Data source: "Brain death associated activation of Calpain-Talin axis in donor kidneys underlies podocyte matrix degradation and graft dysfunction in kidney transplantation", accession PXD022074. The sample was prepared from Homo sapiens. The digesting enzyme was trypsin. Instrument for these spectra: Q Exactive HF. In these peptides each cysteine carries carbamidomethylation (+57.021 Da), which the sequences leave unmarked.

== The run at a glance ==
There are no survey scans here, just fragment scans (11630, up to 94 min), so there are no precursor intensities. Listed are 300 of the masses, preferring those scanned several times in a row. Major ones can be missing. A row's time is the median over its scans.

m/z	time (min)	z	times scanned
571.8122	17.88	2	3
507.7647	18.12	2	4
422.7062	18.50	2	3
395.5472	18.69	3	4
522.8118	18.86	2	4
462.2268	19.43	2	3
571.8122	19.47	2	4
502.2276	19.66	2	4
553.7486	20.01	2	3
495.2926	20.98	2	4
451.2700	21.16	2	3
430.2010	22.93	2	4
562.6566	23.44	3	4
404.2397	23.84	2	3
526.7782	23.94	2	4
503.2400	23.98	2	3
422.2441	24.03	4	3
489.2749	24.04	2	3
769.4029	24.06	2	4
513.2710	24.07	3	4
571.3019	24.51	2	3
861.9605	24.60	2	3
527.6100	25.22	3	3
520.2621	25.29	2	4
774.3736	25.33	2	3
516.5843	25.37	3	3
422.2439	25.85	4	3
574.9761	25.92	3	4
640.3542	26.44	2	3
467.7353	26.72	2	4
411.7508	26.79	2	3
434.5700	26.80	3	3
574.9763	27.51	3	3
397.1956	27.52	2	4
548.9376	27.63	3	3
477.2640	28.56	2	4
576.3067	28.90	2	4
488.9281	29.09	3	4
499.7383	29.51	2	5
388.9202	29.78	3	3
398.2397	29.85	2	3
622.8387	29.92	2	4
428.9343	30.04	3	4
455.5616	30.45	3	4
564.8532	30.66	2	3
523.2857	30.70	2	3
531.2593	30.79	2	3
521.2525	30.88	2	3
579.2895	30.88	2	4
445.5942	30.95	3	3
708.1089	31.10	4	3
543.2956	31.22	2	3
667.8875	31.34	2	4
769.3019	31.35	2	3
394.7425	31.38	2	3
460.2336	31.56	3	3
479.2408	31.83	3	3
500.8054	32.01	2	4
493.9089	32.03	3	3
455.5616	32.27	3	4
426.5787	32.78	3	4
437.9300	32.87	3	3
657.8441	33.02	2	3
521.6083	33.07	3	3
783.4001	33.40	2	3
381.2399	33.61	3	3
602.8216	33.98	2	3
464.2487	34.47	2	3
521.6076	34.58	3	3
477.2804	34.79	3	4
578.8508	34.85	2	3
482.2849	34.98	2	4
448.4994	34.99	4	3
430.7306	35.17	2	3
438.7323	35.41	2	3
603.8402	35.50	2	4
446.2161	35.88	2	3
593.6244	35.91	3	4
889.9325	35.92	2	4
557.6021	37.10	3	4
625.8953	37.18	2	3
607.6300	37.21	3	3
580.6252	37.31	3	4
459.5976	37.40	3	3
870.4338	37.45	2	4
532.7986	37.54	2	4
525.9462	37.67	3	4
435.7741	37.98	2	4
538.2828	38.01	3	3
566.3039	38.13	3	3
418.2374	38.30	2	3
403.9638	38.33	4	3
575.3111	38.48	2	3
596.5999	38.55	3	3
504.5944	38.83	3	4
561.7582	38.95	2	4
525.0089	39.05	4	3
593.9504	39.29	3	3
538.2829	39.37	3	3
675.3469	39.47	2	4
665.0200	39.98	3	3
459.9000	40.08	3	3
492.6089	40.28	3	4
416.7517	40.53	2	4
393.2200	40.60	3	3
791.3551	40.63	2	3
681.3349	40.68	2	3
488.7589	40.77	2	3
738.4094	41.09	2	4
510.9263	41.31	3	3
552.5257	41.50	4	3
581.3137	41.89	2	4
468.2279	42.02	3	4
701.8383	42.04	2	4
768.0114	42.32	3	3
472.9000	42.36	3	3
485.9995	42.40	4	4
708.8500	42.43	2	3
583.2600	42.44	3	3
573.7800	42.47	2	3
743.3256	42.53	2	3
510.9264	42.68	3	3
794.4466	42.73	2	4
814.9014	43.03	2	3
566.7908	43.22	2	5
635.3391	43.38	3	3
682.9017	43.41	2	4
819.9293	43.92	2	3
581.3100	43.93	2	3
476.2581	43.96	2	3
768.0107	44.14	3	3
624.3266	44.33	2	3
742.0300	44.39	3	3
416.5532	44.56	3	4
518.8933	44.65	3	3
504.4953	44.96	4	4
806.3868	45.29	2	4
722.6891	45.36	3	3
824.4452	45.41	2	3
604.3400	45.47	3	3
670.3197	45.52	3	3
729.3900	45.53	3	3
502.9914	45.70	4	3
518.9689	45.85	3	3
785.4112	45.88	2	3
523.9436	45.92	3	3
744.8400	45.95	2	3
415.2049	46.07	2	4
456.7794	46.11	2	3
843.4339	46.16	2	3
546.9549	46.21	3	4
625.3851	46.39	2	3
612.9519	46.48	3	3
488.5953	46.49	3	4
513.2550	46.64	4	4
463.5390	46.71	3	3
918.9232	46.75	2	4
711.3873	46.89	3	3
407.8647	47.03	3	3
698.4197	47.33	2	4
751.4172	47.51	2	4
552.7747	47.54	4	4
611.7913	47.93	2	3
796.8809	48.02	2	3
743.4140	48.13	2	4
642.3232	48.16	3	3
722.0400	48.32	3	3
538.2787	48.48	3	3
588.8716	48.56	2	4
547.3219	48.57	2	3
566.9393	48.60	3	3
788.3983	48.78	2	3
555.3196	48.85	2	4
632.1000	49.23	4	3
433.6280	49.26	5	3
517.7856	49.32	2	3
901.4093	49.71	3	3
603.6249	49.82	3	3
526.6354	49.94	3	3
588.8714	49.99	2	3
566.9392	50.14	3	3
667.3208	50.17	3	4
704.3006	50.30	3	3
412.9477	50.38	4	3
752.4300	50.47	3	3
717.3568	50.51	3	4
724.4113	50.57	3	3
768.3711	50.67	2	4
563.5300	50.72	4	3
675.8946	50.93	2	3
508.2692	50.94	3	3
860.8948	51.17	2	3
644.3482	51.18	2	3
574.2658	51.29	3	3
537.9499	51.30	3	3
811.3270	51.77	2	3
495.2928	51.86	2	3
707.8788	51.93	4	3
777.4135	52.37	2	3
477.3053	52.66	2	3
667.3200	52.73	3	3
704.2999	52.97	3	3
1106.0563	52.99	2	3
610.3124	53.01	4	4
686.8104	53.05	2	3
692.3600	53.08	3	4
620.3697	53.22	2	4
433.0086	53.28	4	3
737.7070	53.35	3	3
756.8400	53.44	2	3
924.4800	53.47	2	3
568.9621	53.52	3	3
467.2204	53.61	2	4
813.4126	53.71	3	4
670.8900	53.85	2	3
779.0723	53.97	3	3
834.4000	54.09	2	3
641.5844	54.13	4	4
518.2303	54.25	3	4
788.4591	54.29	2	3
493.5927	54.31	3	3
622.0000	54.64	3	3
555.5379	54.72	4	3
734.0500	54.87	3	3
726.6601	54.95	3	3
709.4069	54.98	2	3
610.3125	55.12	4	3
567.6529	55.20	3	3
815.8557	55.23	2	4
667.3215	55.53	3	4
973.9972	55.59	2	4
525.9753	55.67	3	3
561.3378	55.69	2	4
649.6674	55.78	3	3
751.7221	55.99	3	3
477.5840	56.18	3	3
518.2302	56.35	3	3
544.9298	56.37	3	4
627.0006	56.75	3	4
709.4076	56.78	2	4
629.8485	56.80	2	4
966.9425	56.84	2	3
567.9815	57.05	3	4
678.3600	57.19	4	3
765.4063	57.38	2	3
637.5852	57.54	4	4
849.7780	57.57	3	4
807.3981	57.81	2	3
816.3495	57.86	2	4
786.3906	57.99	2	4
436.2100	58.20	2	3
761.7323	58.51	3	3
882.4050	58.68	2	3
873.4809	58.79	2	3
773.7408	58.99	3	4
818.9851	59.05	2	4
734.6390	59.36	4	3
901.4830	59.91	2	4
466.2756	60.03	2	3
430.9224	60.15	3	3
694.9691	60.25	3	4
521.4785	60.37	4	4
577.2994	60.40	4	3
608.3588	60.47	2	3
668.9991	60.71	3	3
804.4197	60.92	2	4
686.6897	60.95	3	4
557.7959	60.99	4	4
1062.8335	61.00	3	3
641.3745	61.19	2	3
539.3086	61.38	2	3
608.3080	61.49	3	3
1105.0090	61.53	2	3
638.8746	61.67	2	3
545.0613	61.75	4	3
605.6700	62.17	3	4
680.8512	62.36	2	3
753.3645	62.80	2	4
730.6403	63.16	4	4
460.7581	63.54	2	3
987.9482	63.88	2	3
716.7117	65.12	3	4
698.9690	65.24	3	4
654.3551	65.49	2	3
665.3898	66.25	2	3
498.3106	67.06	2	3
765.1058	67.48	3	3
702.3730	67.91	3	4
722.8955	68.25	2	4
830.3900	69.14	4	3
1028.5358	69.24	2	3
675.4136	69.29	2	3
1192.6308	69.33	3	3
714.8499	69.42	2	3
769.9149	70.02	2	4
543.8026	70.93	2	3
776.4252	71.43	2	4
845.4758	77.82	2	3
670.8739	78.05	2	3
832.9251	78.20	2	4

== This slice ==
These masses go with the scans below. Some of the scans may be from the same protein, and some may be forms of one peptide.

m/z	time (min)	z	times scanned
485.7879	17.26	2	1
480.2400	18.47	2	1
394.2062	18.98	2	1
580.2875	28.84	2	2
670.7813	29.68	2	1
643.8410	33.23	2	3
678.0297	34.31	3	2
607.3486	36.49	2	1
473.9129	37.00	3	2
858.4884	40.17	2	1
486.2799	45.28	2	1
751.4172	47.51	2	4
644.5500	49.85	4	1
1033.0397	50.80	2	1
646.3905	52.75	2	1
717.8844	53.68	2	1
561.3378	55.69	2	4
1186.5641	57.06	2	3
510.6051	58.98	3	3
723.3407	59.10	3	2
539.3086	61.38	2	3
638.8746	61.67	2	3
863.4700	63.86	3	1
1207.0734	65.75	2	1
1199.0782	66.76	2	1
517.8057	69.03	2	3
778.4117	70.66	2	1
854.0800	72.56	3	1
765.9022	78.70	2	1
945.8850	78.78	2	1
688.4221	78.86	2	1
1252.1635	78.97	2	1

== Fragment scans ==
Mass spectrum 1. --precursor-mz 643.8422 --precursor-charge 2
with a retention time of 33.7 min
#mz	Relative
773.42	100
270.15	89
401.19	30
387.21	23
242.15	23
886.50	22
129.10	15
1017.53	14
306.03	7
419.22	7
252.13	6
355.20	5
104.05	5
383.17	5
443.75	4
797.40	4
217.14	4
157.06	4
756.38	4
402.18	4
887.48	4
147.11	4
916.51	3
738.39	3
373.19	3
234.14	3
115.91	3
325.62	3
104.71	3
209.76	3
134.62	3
Annotation: 104.05 imm. M | 129.10 y1-H2O | 147.11 y1 | 157.06 b2 | 242.15 a3 | 252.13 b3-H2O | 270.15 b3 | 355.20 int. PEK | 373.19 a4 | 383.17 b4-H2O | 387.21 y7++ | 401.19 b4 | 419.22 y4 | 443.75 y8++ | 756.38 y7-NH3 | 773.42 y7 | 886.50 y8 | 1017.53 y9
Leading candidate: (ac)-GGIMLPEKSQGK [very likely, 85%] / something unlisted [long shot, 15%]
Source protein: 10 kDa heat shock protein, mitochondrial (HSPE1, P61604)

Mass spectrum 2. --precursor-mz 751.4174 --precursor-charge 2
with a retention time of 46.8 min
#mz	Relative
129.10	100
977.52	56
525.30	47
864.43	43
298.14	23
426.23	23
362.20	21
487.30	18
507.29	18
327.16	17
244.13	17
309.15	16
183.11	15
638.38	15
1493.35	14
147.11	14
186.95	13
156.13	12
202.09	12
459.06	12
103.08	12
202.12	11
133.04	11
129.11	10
Annotation: 129.10 y1-H2O | 147.11 y1 | 183.11 b2 | 244.13 int. DK | 298.14 b3 | 362.20 y4 | 426.23 b4 | 507.29 b5-H2O | 525.30 b5 | 638.38 b6 | 864.43 y8 | 977.52 y9
Leading candidate: (+26)-VGDKVLLPEYGGTK [very likely, 85%] / something unlisted [long shot, 15%]
Source protein: 10 kDa heat shock protein, mitochondrial (HSPE1, P61604)

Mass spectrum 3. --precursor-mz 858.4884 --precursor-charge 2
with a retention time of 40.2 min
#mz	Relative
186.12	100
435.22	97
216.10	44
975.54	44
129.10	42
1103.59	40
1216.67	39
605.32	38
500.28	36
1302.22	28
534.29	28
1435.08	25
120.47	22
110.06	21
Annotation: 129.10 y1-H2O | 186.12 int. GK | 216.10 b2 | 435.22 y5 | 500.28 b5 | 534.29 y6 | 605.32 y7 | 975.54 y11 | 1103.59 y12 | 1216.67 y13
Leading candidate: SQGKVLQATVVAVGSGSK [very likely, 90%]
Source protein: 10 kDa heat shock protein, mitochondrial (HSPE1, P61604)

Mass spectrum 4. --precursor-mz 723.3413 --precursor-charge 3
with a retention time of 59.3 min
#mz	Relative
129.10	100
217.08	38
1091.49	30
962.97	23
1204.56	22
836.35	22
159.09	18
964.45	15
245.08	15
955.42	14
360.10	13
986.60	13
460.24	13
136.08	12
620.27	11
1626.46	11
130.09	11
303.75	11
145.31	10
Annotation: 129.10 y1-H2O | 130.09 y1-NH3 | 159.09 imm. W | 217.08 a2 | 245.08 b2 | 360.10 b3 | 460.24 y5 | 620.27 b5 | 836.35 y8 | 964.45 y9 | 1091.49 b8 | 1204.56 b9
Leading candidate: DEDLFREWLKDTCGANAK [very likely, 90%]
Source protein: Barrier-to-autointegration factor (BANF1, O75531)

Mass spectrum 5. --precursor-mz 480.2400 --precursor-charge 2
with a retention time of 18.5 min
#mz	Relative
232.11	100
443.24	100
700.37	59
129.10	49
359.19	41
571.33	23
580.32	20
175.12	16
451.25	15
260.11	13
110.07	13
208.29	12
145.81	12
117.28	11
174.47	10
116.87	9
Annotation: 175.12 y1 | 232.11 a2 | 260.11 b2 | 443.24 y4 | 571.33 y5 | 700.37 y6
Leading candidate: CVEKPGNR [near certain, 99%]
Source protein: Mitochondrial import inner membrane translocase subunit Tim8 B (TIMM8B, Q9Y5J9)

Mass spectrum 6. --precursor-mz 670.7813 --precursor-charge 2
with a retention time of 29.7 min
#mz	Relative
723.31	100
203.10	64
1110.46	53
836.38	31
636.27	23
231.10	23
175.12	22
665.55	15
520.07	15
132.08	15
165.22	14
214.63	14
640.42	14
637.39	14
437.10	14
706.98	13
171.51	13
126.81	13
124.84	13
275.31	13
Annotation: 175.12 y1 | 203.10 a2 | 231.10 b2 | 636.27 y5 | 723.31 y6 | 836.38 y7 | 1110.46 y9
Leading candidate: TENCLSSCVDR [near certain, 99%]
Source protein: Mitochondrial import inner membrane translocase subunit Tim8 B (TIMM8B, Q9Y5J9)

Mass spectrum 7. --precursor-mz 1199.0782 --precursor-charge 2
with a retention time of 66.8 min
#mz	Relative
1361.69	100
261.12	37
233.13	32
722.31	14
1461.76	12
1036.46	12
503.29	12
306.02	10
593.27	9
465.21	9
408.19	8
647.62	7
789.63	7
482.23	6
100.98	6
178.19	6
Annotation: 233.13 a2 | 261.12 b2 | 408.19 b3 | 465.21 b4 | 503.29 y4 | 593.27 b5 | 722.31 b6 | 1036.46 b9 | 1361.69 y12
Leading candidate: (+26)-YAFGQETNVPLNNFSADQVTR [toss-up, 40%] / something unlisted [toss-up, 60%]
Source protein: NADH dehydrogenase [ubiquinone] 1 alpha subcomplex subunit 2 (NDUFA2, O43678), if the peptide is right

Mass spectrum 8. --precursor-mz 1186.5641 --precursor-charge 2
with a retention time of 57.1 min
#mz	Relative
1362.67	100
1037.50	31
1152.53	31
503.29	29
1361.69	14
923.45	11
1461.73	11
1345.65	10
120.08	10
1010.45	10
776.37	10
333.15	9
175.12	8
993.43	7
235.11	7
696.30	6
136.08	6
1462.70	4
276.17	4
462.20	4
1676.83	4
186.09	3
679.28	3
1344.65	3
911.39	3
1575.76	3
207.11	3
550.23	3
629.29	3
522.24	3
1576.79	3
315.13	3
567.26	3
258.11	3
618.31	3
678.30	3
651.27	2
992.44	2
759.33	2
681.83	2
Annotation: 120.08 imm. F | 136.08 imm. Y | 175.12 y1 | 186.09 int. GQ | 207.11 a2 | 235.11 b2 | 258.11 int. QE | 276.17 y2 | 315.13 int. GQE | 333.15 int. FGQ | 462.20 int. FGQE | 503.29 y4 | 550.23 b5-NH3 | 567.26 b5 | 618.31 y5 | 678.30 b6-H2O | 679.28 b6-NH3 | 681.83 y12++ | 696.30 b6 | 911.39 b8 | 923.45 y8 | 992.44 b9-H2O | 993.43 b9-NH3 | 1010.45 b9 | 1037.50 y9 | 1152.53 y10 | 1344.65 y12-H2O | 1345.65 y12-NH3 | 1362.67 y12 | 1461.73 y13 | 1575.76 y14 | 1676.83 y15
Leading candidate: YAFGQETNVPLN(deam)NFSADQVTR [near certain, 98%]
Source protein: NADH dehydrogenase [ubiquinone] 1 alpha subcomplex subunit 2 (NDUFA2, O43678)

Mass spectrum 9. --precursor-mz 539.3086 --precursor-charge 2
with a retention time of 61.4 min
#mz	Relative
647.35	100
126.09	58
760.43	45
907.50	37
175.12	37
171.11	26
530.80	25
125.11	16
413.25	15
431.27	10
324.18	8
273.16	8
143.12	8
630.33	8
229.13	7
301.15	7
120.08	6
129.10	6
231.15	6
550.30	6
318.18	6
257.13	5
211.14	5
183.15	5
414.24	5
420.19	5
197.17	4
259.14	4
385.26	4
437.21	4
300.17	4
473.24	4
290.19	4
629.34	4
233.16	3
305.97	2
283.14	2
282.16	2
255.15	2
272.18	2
Annotation: 120.08 imm. F | 143.12 a1 | 171.11 b1 | 175.12 y1 | 183.15 int. LP-CO | 211.14 int. LP | 290.19 a2 | 300.17 b2-H2O | 301.15 b2-NH3 | 318.18 b2 | 324.18 y5++ | 413.25 b3-H2O | 414.24 b3-NH3 | 420.19 y3-NH3 | 431.27 b3 | 437.21 y3 | 473.24 int. PLFD | 530.80 prec-NH3++ | 550.30 y4 | 629.34 y5-H2O | 630.33 y5-NH3 | 647.35 y5 | 760.43 y6 | 907.50 y7
Leading candidate: (ac)-KFLPLFDR [very likely, 90%]
Source protein: 10 kDa heat shock protein, mitochondrial (HSPE1, P61604)

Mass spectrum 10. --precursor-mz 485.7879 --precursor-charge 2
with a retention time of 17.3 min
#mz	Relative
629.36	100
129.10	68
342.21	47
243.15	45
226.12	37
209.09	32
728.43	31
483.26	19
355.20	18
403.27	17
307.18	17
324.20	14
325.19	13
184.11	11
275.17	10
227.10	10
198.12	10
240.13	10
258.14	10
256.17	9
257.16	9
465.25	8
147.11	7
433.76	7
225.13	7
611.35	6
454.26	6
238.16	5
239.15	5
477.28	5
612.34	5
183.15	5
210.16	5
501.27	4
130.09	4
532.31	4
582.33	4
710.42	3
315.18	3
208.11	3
Annotation: 129.10 y1-H2O | 130.09 y1-NH3 | 147.11 y1 | 209.09 int. PE-H2O | 225.13 b2-H2O | 226.12 b2-NH3 | 227.10 int. PE | 243.15 b2 | 257.16 y2-H2O | 258.14 y2-NH3 | 275.17 y2 | 315.18 y5++ | 324.20 b3-H2O | 325.19 b3-NH3 | 342.21 b3 | 355.20 int. PEK | 403.27 y3 | 454.26 int. KVPE | 477.28 prec-NH3++ | 483.26 int. PEKQ | 532.31 y4 | 611.35 y5-H2O | 612.34 y5-NH3 | 629.36 y5 | 710.42 y6-H2O | 728.43 y6
Leading candidate: NKVPEKQK [near certain, 99%]
Source protein: Cytochrome c oxidase subunit 7A2, mitochondrial (COX7A2, P14406) (or a close relative)

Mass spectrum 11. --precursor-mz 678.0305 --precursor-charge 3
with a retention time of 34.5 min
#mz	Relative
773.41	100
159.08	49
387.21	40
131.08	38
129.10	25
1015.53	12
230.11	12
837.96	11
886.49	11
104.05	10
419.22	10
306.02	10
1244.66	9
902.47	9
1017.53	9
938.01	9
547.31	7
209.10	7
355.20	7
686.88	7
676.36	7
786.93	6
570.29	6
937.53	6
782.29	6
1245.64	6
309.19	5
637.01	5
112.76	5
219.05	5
Compared with scan 1, the neutral mass is about 745.40 Da heavier. The peaks in common include that scan's y4, y7, y7++, y8 and y9. Shifted by that mass: that scan's b2 to 902.47 (b10 here), b3 to 1015.53 (b11 here).
Annotation: 104.05 imm. M | 129.10 y1-H2O | 131.08 a2 | 159.08 b2 | 230.11 b3 | 355.20 int. PEK | 387.21 y7++ | 419.22 y4 | 547.31 y5 | 676.36 y6 | 686.88 y13++ | 773.41 y7 | 786.93 y15++ | 886.49 y8 | 902.47 b10 | 1015.53 b11 | 1017.53 y9 | 1244.66 y12
Leading candidate: SAAETVTKGGIMLPEKSQGK [near certain, 99%]
Source protein: 10 kDa heat shock protein, mitochondrial (HSPE1, P61604)

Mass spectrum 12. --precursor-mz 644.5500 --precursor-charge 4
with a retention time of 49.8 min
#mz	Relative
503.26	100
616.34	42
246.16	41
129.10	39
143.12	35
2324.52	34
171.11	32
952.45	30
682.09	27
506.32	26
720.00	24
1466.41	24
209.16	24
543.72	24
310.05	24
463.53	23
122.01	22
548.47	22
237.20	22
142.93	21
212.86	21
Annotation: 143.12 a2 | 171.11 b2 | 246.16 y2 | 503.26 y4 | 616.34 y5 | 952.45 y16++
Leading candidate: VATFHDCEDAARELQSQIQEAR at M+1 [long shot, 25%] / VATFHDCEDAARELQ(deam)SQIQEAR [long shot, 20%] / VATFHDCEDAARELQSQ(deam)IQEAR [long shot, 15%] / something unlisted [toss-up, 40%]
The extra dalton could be deamidation or an isotope peak.
Source protein: Dolichol-phosphate mannosyltransferase subunit 3 (DPM3, Q9P2X0), if the peptide is right

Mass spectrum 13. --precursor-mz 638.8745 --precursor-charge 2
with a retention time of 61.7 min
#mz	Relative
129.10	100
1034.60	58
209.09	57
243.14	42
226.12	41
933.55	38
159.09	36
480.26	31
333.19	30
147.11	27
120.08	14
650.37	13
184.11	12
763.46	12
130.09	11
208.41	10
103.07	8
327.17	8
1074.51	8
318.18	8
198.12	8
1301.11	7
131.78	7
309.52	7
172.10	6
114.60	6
Annotation: 120.08 imm. F | 129.10 y1-H2O | 130.09 y1-NH3 | 147.11 y1 | 159.09 imm. W | 226.12 b2-NH3 | 243.14 b2 | 327.17 b3-NH3 | 333.19 y2 | 480.26 y3 | 650.37 y5 | 763.46 y6 | 933.55 y8 | 1034.60 y9
Leading candidate: NKTGLLGIFWK [near certain, 99%]
Source protein: Protein kish-A (TMEM167A, Q8TBQ9)

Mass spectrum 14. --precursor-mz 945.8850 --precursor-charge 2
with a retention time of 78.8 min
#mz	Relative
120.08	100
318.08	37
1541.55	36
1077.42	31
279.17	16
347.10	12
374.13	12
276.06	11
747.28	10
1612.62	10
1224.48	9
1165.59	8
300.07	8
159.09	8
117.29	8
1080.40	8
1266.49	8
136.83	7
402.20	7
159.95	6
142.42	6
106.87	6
Annotation: 120.08 imm. F | 159.09 imm. W | 276.06 int. CD | 279.17 y2 | 300.07 b2-H2O | 318.08 b2 | 347.10 int. CDA | 1080.40 b8 | 1266.49 b9 | 1541.55 b11 | 1612.62 b12
Leading candidate: (ac)-DCFGCLREWCDAFL [long shot, 35%] / something unlisted [likely, 65%]
Source protein: Barrier-to-autointegration factor (BANF1, O75531), if the peptide is right

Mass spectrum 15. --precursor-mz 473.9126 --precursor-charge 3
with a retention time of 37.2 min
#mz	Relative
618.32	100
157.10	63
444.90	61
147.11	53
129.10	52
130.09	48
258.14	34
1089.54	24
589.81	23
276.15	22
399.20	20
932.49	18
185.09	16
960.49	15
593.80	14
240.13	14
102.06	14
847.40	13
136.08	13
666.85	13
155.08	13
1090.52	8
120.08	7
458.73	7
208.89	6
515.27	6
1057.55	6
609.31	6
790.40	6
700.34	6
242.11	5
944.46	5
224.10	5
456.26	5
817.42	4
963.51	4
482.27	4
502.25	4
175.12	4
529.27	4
Annotation: 102.06 imm. E | 120.08 imm. F | 129.10 y1-H2O | 130.09 y1-NH3 | 147.11 y1 | 155.08 int. PG | 157.10 a2 | 185.09 b2 | 224.10 b3-H2O | 242.11 b3 | 258.14 y2-H2O | 276.15 y2 | 444.90 y12+++ | 482.27 y8++ | 589.81 y10++ | 609.31 y11-H2O++ | 618.32 y11++ | 666.85 y12++ | 790.40 y6-NH3
Leading candidate: SPGSQGVRDFIEK [near certain, 99%]
Source protein: NADH dehydrogenase [ubiquinone] 1 alpha subcomplex subunit 2 (NDUFA2, O43678)

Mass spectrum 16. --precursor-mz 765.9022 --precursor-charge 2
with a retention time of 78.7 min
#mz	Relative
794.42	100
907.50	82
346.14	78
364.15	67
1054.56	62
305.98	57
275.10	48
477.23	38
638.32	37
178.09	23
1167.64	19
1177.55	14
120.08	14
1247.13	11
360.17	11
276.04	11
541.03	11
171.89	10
Annotation: 120.08 imm. F | 477.23 y5 | 794.42 b8 | 907.50 b9 | 1054.56 b10
Leading candidate: GYSSASKIIFGSGTR [toss-up, 50%] / something unlisted [toss-up, 50%]
Source protein: T cell receptor alpha joining 3 (TRAJ3, A0A075B6Y3), if the peptide is right

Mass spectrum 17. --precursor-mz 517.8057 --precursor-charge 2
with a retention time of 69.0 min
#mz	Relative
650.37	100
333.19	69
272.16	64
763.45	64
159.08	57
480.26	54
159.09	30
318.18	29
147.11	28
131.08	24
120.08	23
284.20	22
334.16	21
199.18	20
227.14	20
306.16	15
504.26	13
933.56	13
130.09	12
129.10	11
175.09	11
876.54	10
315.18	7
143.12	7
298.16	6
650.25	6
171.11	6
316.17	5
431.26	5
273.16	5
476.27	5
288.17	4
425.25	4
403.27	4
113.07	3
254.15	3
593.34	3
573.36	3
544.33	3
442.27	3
Against scan 13, the neutral mass is about 242.14 Da lighter. Recurring here: that scan's y1, y2, y3, y5, y6 and y8.
Annotation: 120.08 imm. F | 129.10 y1-H2O | 130.09 y1-NH3 | 131.08 a2 | 143.12 int. GL-CO | 147.11 y1 | 159.08 b2 | 159.09 imm. W | 171.11 int. GL | 254.15 b3-H2O | 272.16 b3 | 284.20 int. GLL | 306.16 int. FW-CO | 315.18 y2-H2O | 316.17 y2-NH3 | 318.18 int. GIF | 333.19 y2 | 334.16 int. FW | 431.26 int. LGIF | 442.27 b5 | 480.26 y3 | 504.26 int. GIFW | 593.34 y4 | 650.37 y5 | 763.45 y6 | 876.54 y7 | 933.56 y8
Leading candidate: TGLLGIFWK [near certain, 99%]
Source protein: Protein kish-A (TMEM167A, Q8TBQ9)

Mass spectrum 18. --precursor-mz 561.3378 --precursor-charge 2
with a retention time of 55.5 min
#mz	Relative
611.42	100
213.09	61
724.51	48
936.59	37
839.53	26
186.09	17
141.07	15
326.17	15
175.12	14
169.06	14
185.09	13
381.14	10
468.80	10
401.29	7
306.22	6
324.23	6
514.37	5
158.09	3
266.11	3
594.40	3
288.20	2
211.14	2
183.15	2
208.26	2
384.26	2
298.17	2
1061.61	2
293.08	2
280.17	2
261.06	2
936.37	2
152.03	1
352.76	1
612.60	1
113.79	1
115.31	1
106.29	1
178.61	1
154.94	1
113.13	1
Annotation: 158.09 a2 | 169.06 b2-NH3 | 175.12 y1 | 183.15 int. LP-CO | 185.09 int. PD-CO | 186.09 b2 | 211.14 int. LP | 213.09 int. PD | 266.11 b3-NH3 | 288.20 y2 | 306.22 y5++ | 324.23 int. LPI | 326.17 int. PDL | 381.14 b4-NH3 | 384.26 y3-NH3 | 401.29 y3 | 468.80 y8++ | 514.37 y4 | 594.40 y5-NH3 | 611.42 y5 | 724.51 y6 | 839.53 y7 | 936.59 y8
Leading candidate: ANPDLPILIR [near certain, 99%]
Source protein: NADH dehydrogenase [ubiquinone] 1 alpha subcomplex subunit 2 (NDUFA2, O43678)

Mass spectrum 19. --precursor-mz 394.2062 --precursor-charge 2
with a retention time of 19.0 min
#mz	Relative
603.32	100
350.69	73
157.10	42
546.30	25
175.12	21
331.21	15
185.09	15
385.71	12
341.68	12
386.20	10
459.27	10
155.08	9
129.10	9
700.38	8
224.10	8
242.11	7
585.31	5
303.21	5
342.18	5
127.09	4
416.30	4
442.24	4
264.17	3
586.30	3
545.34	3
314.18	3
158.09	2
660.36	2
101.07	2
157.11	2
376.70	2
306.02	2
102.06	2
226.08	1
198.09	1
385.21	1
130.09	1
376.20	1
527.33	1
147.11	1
Against scan 15, the neutral mass is about 632.32 Da lighter. The peaks in common include scan 15's b2 and b3. Moved by the same mass, divided by the ion's charge: that scan's y12++ to 350.69 (y7++ here).
Annotation: 101.07 imm. Q | 127.09 int. PG-CO | 155.08 int. PG | 157.10 a2 | 158.09 y1-NH3 | 175.12 y1 | 185.09 b2 | 224.10 b3-H2O | 242.11 b3 | 314.18 y3-NH3 | 331.21 y3 | 341.68 y7-H2O++ | 350.69 y7++ | 385.21 prec-H2O++ | 442.24 y4-NH3 | 459.27 y4 | 546.30 y5 | 585.31 y6-H2O | 603.32 y6 | 700.38 y7
Leading candidate: SPGSQGVR [near certain, 99%]
Source protein: NADH dehydrogenase [ubiquinone] 1 alpha subcomplex subunit 2 (NDUFA2, O43678)

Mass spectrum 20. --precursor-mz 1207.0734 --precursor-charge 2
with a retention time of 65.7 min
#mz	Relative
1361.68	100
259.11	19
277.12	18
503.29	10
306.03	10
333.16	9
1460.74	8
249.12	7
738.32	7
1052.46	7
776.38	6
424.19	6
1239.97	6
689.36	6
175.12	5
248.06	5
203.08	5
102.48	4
Annotation: 175.12 y1 | 249.12 a2 | 259.11 b2-H2O | 277.12 b2 | 333.16 int. FGQ | 424.19 b3 | 503.29 y4 | 689.36 y6 | 738.32 b6 | 776.38 y7 | 1052.46 b9 | 1361.68 y12 | 1460.74 y13
Leading candidate: (ac)-YAFGQETNVPLNNFSADQVTR [toss-up, 40%] / something unlisted [toss-up, 60%]
Source protein: NADH dehydrogenase [ubiquinone] 1 alpha subcomplex subunit 2 (NDUFA2, O43678), if the peptide is right

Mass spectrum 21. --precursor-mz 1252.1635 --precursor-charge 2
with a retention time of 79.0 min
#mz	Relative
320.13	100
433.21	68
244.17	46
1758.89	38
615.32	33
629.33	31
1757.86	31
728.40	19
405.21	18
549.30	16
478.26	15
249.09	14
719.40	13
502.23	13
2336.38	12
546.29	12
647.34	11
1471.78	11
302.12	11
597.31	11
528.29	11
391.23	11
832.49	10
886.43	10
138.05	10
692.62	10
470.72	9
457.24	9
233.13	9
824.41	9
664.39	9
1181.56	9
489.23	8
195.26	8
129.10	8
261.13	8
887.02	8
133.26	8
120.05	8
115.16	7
Annotation: 129.10 y1-H2O | 233.13 int. M(ox)I-CO | 244.17 y2 | 249.09 int. TM(ox) | 261.13 int. M(ox)I | 302.12 b3-H2O | 320.13 b3 | 391.23 y3 | 405.21 a4 | 433.21 b4 | 478.26 y4 | 528.29 b5-H2O | 546.29 b5 | 549.30 y5 | 629.33 b6-H2O | 647.34 b6 | 719.40 y7 | 728.40 b7-H2O | 832.49 y8 | 1471.78 y13
Leading candidate: ATM(ox)ILTVGGTAYAIYELAVASFPK [very likely, 90%]
Source protein: Cytochrome c oxidase subunit 7A2, mitochondrial (COX7A2, P14406)

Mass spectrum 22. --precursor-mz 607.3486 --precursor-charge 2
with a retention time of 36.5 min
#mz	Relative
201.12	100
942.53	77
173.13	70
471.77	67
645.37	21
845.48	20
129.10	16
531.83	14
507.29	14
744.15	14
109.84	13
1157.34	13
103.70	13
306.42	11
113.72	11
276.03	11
Annotation: 129.10 y1-H2O | 173.13 a2 | 201.12 b2 | 471.77 y8++ | 507.29 y9++ | 645.37 y5 | 845.48 y7 | 942.53 y8
Leading candidate: SLAPSLLDRNK [very likely, 90%]
Source protein: Protein kish-A (TMEM167A, Q8TBQ9)

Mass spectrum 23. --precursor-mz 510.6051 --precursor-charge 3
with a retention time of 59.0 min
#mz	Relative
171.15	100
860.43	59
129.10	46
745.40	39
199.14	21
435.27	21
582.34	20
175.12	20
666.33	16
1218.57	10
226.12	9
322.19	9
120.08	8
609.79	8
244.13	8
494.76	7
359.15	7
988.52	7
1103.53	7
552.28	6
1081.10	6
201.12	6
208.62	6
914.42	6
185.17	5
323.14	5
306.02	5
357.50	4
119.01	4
Annotation: 120.08 imm. F | 171.15 a2 | 175.12 y1 | 199.14 b2 | 244.13 int. DK | 322.19 y2 | 359.15 int. DDK | 435.27 y3 | 494.76 y7++ | 552.28 y8++ | 582.34 y4 | 609.79 y9++ | 666.33 y10++ | 745.40 y5 | 860.43 y6 | 988.52 y7 | 1218.57 y9
Leading candidate: VVLDDKDYFLFR [near certain, 99%]
Source protein: 10 kDa heat shock protein, mitochondrial (HSPE1, P61604)

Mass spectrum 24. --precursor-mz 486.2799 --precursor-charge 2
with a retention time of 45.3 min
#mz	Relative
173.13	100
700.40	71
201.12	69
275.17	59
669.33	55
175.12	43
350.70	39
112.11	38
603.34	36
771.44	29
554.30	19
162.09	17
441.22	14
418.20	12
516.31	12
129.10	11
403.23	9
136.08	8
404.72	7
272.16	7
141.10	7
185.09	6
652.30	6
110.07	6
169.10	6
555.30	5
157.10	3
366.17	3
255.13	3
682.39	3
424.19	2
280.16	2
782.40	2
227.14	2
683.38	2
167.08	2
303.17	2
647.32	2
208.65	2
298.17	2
Compared with scan 22, the neutral mass is about 242.14 Da lighter. Recurring here: that scan's b2. Shifted by that mass, divided by the ion's charge: scan 22's y5 to 403.23 (y3 here), y7 to 603.34 (y5 here), y8 to 700.40 (y6 here), y8++ to 350.70 (y6++ here).
Annotation: 141.10 int. AP-CO | 157.10 int. PS-CO | 167.08 int. PS-H2O | 169.10 int. AP | 173.13 a2 | 175.12 y1 | 185.09 int. PS | 201.12 b2 | 272.16 b3 | 280.16 int. PSL-H2O | 298.17 int. PSL | 350.70 y6++ | 403.23 y3 | 516.31 y4 | 603.34 y5 | 682.39 y6-H2O | 683.38 y6-NH3 | 700.40 y6 | 771.44 y7
Leading candidate: SLAPSLLDR [near certain, 99%]
Source protein: Protein kish-A (TMEM167A, Q8TBQ9)

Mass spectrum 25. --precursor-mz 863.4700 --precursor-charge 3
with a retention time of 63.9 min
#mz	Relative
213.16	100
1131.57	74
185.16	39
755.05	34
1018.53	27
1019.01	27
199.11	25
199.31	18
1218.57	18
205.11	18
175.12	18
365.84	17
Annotation: 175.12 y1 | 185.16 a2 | 213.16 b2 | 1018.53 y17++ | 1131.57 y19++ | 1218.57 y9
Leading candidate: VLLPEYGGTKVVLDDKDYFLFR at M+1 [toss-up, 60%] / something unlisted [toss-up, 40%]
Source protein: 10 kDa heat shock protein, mitochondrial (HSPE1, P61604), if the peptide is right

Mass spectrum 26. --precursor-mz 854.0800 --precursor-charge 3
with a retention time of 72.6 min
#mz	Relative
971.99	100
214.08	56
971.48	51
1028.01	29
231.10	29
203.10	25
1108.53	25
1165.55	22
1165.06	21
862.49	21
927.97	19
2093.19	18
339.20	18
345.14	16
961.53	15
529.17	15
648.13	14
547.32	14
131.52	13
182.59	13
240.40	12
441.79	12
Annotation: 203.10 a2 | 231.10 b2 | 345.14 b3 | 547.32 y5 | 862.49 y8 | 927.97 y16++ | 971.48 y17++ | 971.99 y17++ M+1 | 1028.01 y18++ | 1165.06 y20++
Leading candidate: TENCLSSCVDRFIDTTLAITSR at M+1 [very likely, 90%]
Source protein: Mitochondrial import inner membrane translocase subunit Tim8 B (TIMM8B, Q9Y5J9)

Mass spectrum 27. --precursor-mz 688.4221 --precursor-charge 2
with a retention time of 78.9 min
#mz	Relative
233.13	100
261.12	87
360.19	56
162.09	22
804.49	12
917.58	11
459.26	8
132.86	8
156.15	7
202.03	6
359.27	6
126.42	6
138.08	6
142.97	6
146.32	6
Annotation: 233.13 a2 | 261.12 b2 | 359.27 y3 | 360.19 b3 | 459.26 b4 | 917.58 y8
Leading candidate: (+26)-AYVVLGQFLVLK [toss-up, 40%] / something unlisted [toss-up, 60%]
Source protein: Barrier-to-autointegration factor (BANF1, O75531), if the peptide is right

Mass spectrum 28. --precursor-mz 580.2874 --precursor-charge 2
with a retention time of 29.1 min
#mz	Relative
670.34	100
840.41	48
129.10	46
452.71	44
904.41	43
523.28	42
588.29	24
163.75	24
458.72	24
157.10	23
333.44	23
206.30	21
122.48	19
Annotation: 129.10 a2 | 157.10 b2 | 452.71 y7++ | 523.28 y4 | 670.34 y5 | 840.41 y7-CH4SO | 904.41 y7
Leading candidate: VGVSM(ox)FNRPH [very likely, 90%]
Source protein: Transmembrane protein 14C (TMEM14C, Q9P0S9)

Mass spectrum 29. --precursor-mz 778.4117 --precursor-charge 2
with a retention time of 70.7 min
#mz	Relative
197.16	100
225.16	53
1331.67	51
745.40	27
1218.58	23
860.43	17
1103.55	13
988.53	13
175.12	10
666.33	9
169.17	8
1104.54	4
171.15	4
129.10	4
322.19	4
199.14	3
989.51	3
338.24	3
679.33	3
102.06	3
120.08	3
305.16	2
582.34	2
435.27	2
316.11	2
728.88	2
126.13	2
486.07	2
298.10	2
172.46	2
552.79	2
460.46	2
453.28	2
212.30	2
Annotation: 120.08 imm. F | 175.12 y1 | 197.16 a2 | 225.16 b2 | 305.16 y2-NH3 | 322.19 y2 | 338.24 b3 | 435.27 y3 | 453.28 b4 | 582.34 y4 | 666.33 y10++ | 745.40 y5 | 860.43 y6 | 988.53 y7 | 1103.55 y8 | 1104.54 b9-NH3 | 1218.58 y9 | 1331.67 y10
Leading candidate: (+26)-VVLDDKDYFLFR [toss-up, 45%] / something unlisted [toss-up, 55%]
Source protein: 10 kDa heat shock protein, mitochondrial (HSPE1, P61604), if the peptide is right

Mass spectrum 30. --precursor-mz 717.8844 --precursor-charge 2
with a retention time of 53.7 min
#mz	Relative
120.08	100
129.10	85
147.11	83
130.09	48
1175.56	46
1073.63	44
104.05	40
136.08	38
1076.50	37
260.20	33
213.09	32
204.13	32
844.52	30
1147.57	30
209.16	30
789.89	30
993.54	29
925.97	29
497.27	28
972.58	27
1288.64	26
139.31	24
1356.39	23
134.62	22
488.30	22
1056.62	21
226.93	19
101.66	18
Annotation: 104.05 imm. M | 129.10 y1-H2O | 130.09 y1-NH3 | 147.11 y1 | 213.09 b2-H2O | 260.20 y2 | 488.30 y4 | 844.52 y7 | 972.58 y8 | 1056.62 y9-NH3 | 1073.63 y9 | 1076.50 b9 | 1147.57 a10 | 1175.56 b10 | 1288.64 b11
Leading candidate: (ac)-TSMTQSLREVIK [near certain, 99%]
Source protein: Acyl-coenzyme A thioesterase 13 (ACOT13, Q9NPJ3)

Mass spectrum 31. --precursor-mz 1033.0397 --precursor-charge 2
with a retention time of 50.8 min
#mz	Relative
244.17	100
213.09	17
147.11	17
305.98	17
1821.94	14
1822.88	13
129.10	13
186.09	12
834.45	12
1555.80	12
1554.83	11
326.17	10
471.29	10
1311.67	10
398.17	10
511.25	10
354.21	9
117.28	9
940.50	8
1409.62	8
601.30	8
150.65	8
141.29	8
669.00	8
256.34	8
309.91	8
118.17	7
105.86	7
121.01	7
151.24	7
Compared with scan 18, the neutral mass is about 943.40 Da heavier. Shared peaks include that scan's b2. Moved by the same mass, divided by the ion's charge: that scan's y5 to 1554.83 (y13 here), y8++ to 940.50 (y16++ here).
Annotation: 129.10 y1-H2O | 147.11 y1 | 186.09 b2 | 213.09 int. PD | 244.17 y2 | 326.17 int. PDL | 354.21 y3-H2O | 398.17 b4 | 471.29 y4 | 511.25 b5 | 834.45 y14++ | 940.50 y16++ | 1554.83 y13 | 1821.94 b16
Leading candidate: ANPDLPILIRECSDVQPK [very likely, 90%]
Source protein: NADH dehydrogenase [ubiquinone] 1 alpha subcomplex subunit 2 (NDUFA2, O43678)

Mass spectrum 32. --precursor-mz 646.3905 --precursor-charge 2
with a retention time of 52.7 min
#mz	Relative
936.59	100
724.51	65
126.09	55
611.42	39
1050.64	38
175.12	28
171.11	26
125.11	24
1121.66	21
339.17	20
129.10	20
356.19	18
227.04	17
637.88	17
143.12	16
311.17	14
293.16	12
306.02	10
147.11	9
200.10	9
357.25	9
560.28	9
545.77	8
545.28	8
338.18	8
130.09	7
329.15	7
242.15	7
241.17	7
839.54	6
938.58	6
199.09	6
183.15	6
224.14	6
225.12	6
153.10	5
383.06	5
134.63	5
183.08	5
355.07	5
Compared with scan 18, this peptide measures about 170.11 Da heavier. Shared peaks include scan 18's y1, y5, y6, y7 and y8. Shifted by that mass: scan 18's b2 to 356.19 (b3 here).
Annotation: 143.12 a1 | 171.11 b1 | 175.12 y1 | 224.14 b2-H2O | 225.12 b2-NH3 | 242.15 b2 | 338.18 b3-H2O | 339.17 b3-NH3 | 356.19 b3 | 611.42 y5 | 637.88 prec-NH3++ | 724.51 y6 | 839.54 y7 | 936.59 y8 | 1050.64 y9 | 1121.66 y10
Leading candidate: (ac)-KANPDLPILIR [very likely, 90%]
Source protein: NADH dehydrogenase [ubiquinone] 1 alpha subcomplex subunit 2 (NDUFA2, O43678)

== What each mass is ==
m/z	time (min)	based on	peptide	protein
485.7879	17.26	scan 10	NKVPEKQK	COX7A2 (or a close relative)
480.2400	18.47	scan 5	CVEKPGNR	TIMM8B
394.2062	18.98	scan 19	SPGSQGVR	NDUFA2
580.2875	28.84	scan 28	VGVSM(ox)FNRPH	TMEM14C
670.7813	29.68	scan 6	TENCLSSCVDR	TIMM8B
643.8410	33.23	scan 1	(ac)-GGIMLPEKSQGK	HSPE1
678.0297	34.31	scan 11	SAAETVTKGGIMLPEKSQGK	HSPE1
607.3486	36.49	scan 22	SLAPSLLDRNK	TMEM167A
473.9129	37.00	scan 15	SPGSQGVRDFIEK	NDUFA2
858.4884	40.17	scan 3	SQGKVLQATVVAVGSGSK	HSPE1
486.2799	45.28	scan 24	SLAPSLLDR	TMEM167A
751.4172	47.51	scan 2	(+26)-VGDKVLLPEYGGTK	HSPE1
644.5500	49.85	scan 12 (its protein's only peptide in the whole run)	VATFHDCEDAARELQSQIQEAR at M+1 (only a guess)	DPM3, if the peptide is right (rests on one peptide)
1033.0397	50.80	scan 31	ANPDLPILIRECSDVQPK	NDUFA2
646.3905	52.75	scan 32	(ac)-KANPDLPILIR	NDUFA2
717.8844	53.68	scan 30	(ac)-TSMTQSLREVIK	ACOT13
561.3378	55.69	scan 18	ANPDLPILIR	NDUFA2
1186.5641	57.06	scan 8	YAFGQETNVPLN(deam)NFSADQVTR	NDUFA2
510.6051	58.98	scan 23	VVLDDKDYFLFR	HSPE1
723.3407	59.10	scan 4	DEDLFREWLKDTCGANAK	BANF1
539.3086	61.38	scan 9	(ac)-KFLPLFDR	HSPE1
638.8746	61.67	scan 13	NKTGLLGIFWK	TMEM167A
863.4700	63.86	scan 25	VLLPEYGGTKVVLDDKDYFLFR at M+1 (uncertain)	HSPE1, if the peptide is right
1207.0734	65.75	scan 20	(ac)-YAFGQETNVPLNNFSADQVTR (only a guess)	NDUFA2, if the peptide is right
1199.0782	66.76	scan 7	(+26)-YAFGQETNVPLNNFSADQVTR (only a guess)	NDUFA2, if the peptide is right
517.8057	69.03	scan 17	TGLLGIFWK	TMEM167A
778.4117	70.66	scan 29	(+26)-VVLDDKDYFLFR (only a guess)	HSPE1, if the peptide is right
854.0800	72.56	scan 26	TENCLSSCVDRFIDTTLAITSR at M+1	TIMM8B
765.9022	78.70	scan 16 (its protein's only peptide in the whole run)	GYSSASKIIFGSGTR (only a guess)	TRAJ3, if the peptide is right (rests on one peptide)
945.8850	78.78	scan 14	(ac)-DCFGCLREWCDAFL (only a guess)	BANF1, if the peptide is right
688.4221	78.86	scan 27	(+26)-AYVVLGQFLVLK (only a guess)	BANF1, if the peptide is right
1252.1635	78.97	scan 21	ATM(ox)ILTVGGTAYAIYELAVASFPK	COX7A2

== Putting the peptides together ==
- Scans 1, 2, 3, 9, 11 and 23: 6 peptides of 10 kDa heat shock protein, mitochondrial (HSPE1, P61604). These scans cover residues 8-15, 21-54 and 67-92 of its 102 residues. Scans 25 and 29 may belong here too.
- Scans 5, 6 and 26: 3 peptides of Mitochondrial import inner membrane translocase subunit Tim8 B (TIMM8B, Q9Y5J9). These scans cover residues 40-47 and 52-73 of its 83 residues.
- Scans 8, 15, 18, 19, 31 and 32: 6 peptides of NADH dehydrogenase [ubiquinone] 1 alpha subcomplex subunit 2 (NDUFA2, O43678). These scans cover residues 27-39, 46-64 and 69-89 of its 99 residues. Scans 7 and 20 may belong here too.
- Scans 10 and 21: 2 peptides of Cytochrome c oxidase subunit 7A2, mitochondrial (COX7A2, P14406). These scans cover residues 26-33 and 57-80 of its 83 residues. 1 of the peptides could also come from a close relative.
- Scans 13, 17, 22 and 24: 4 peptides of Protein kish-A (TMEM167A, Q8TBQ9). These scans cover residues 26-45 of its 72 residues.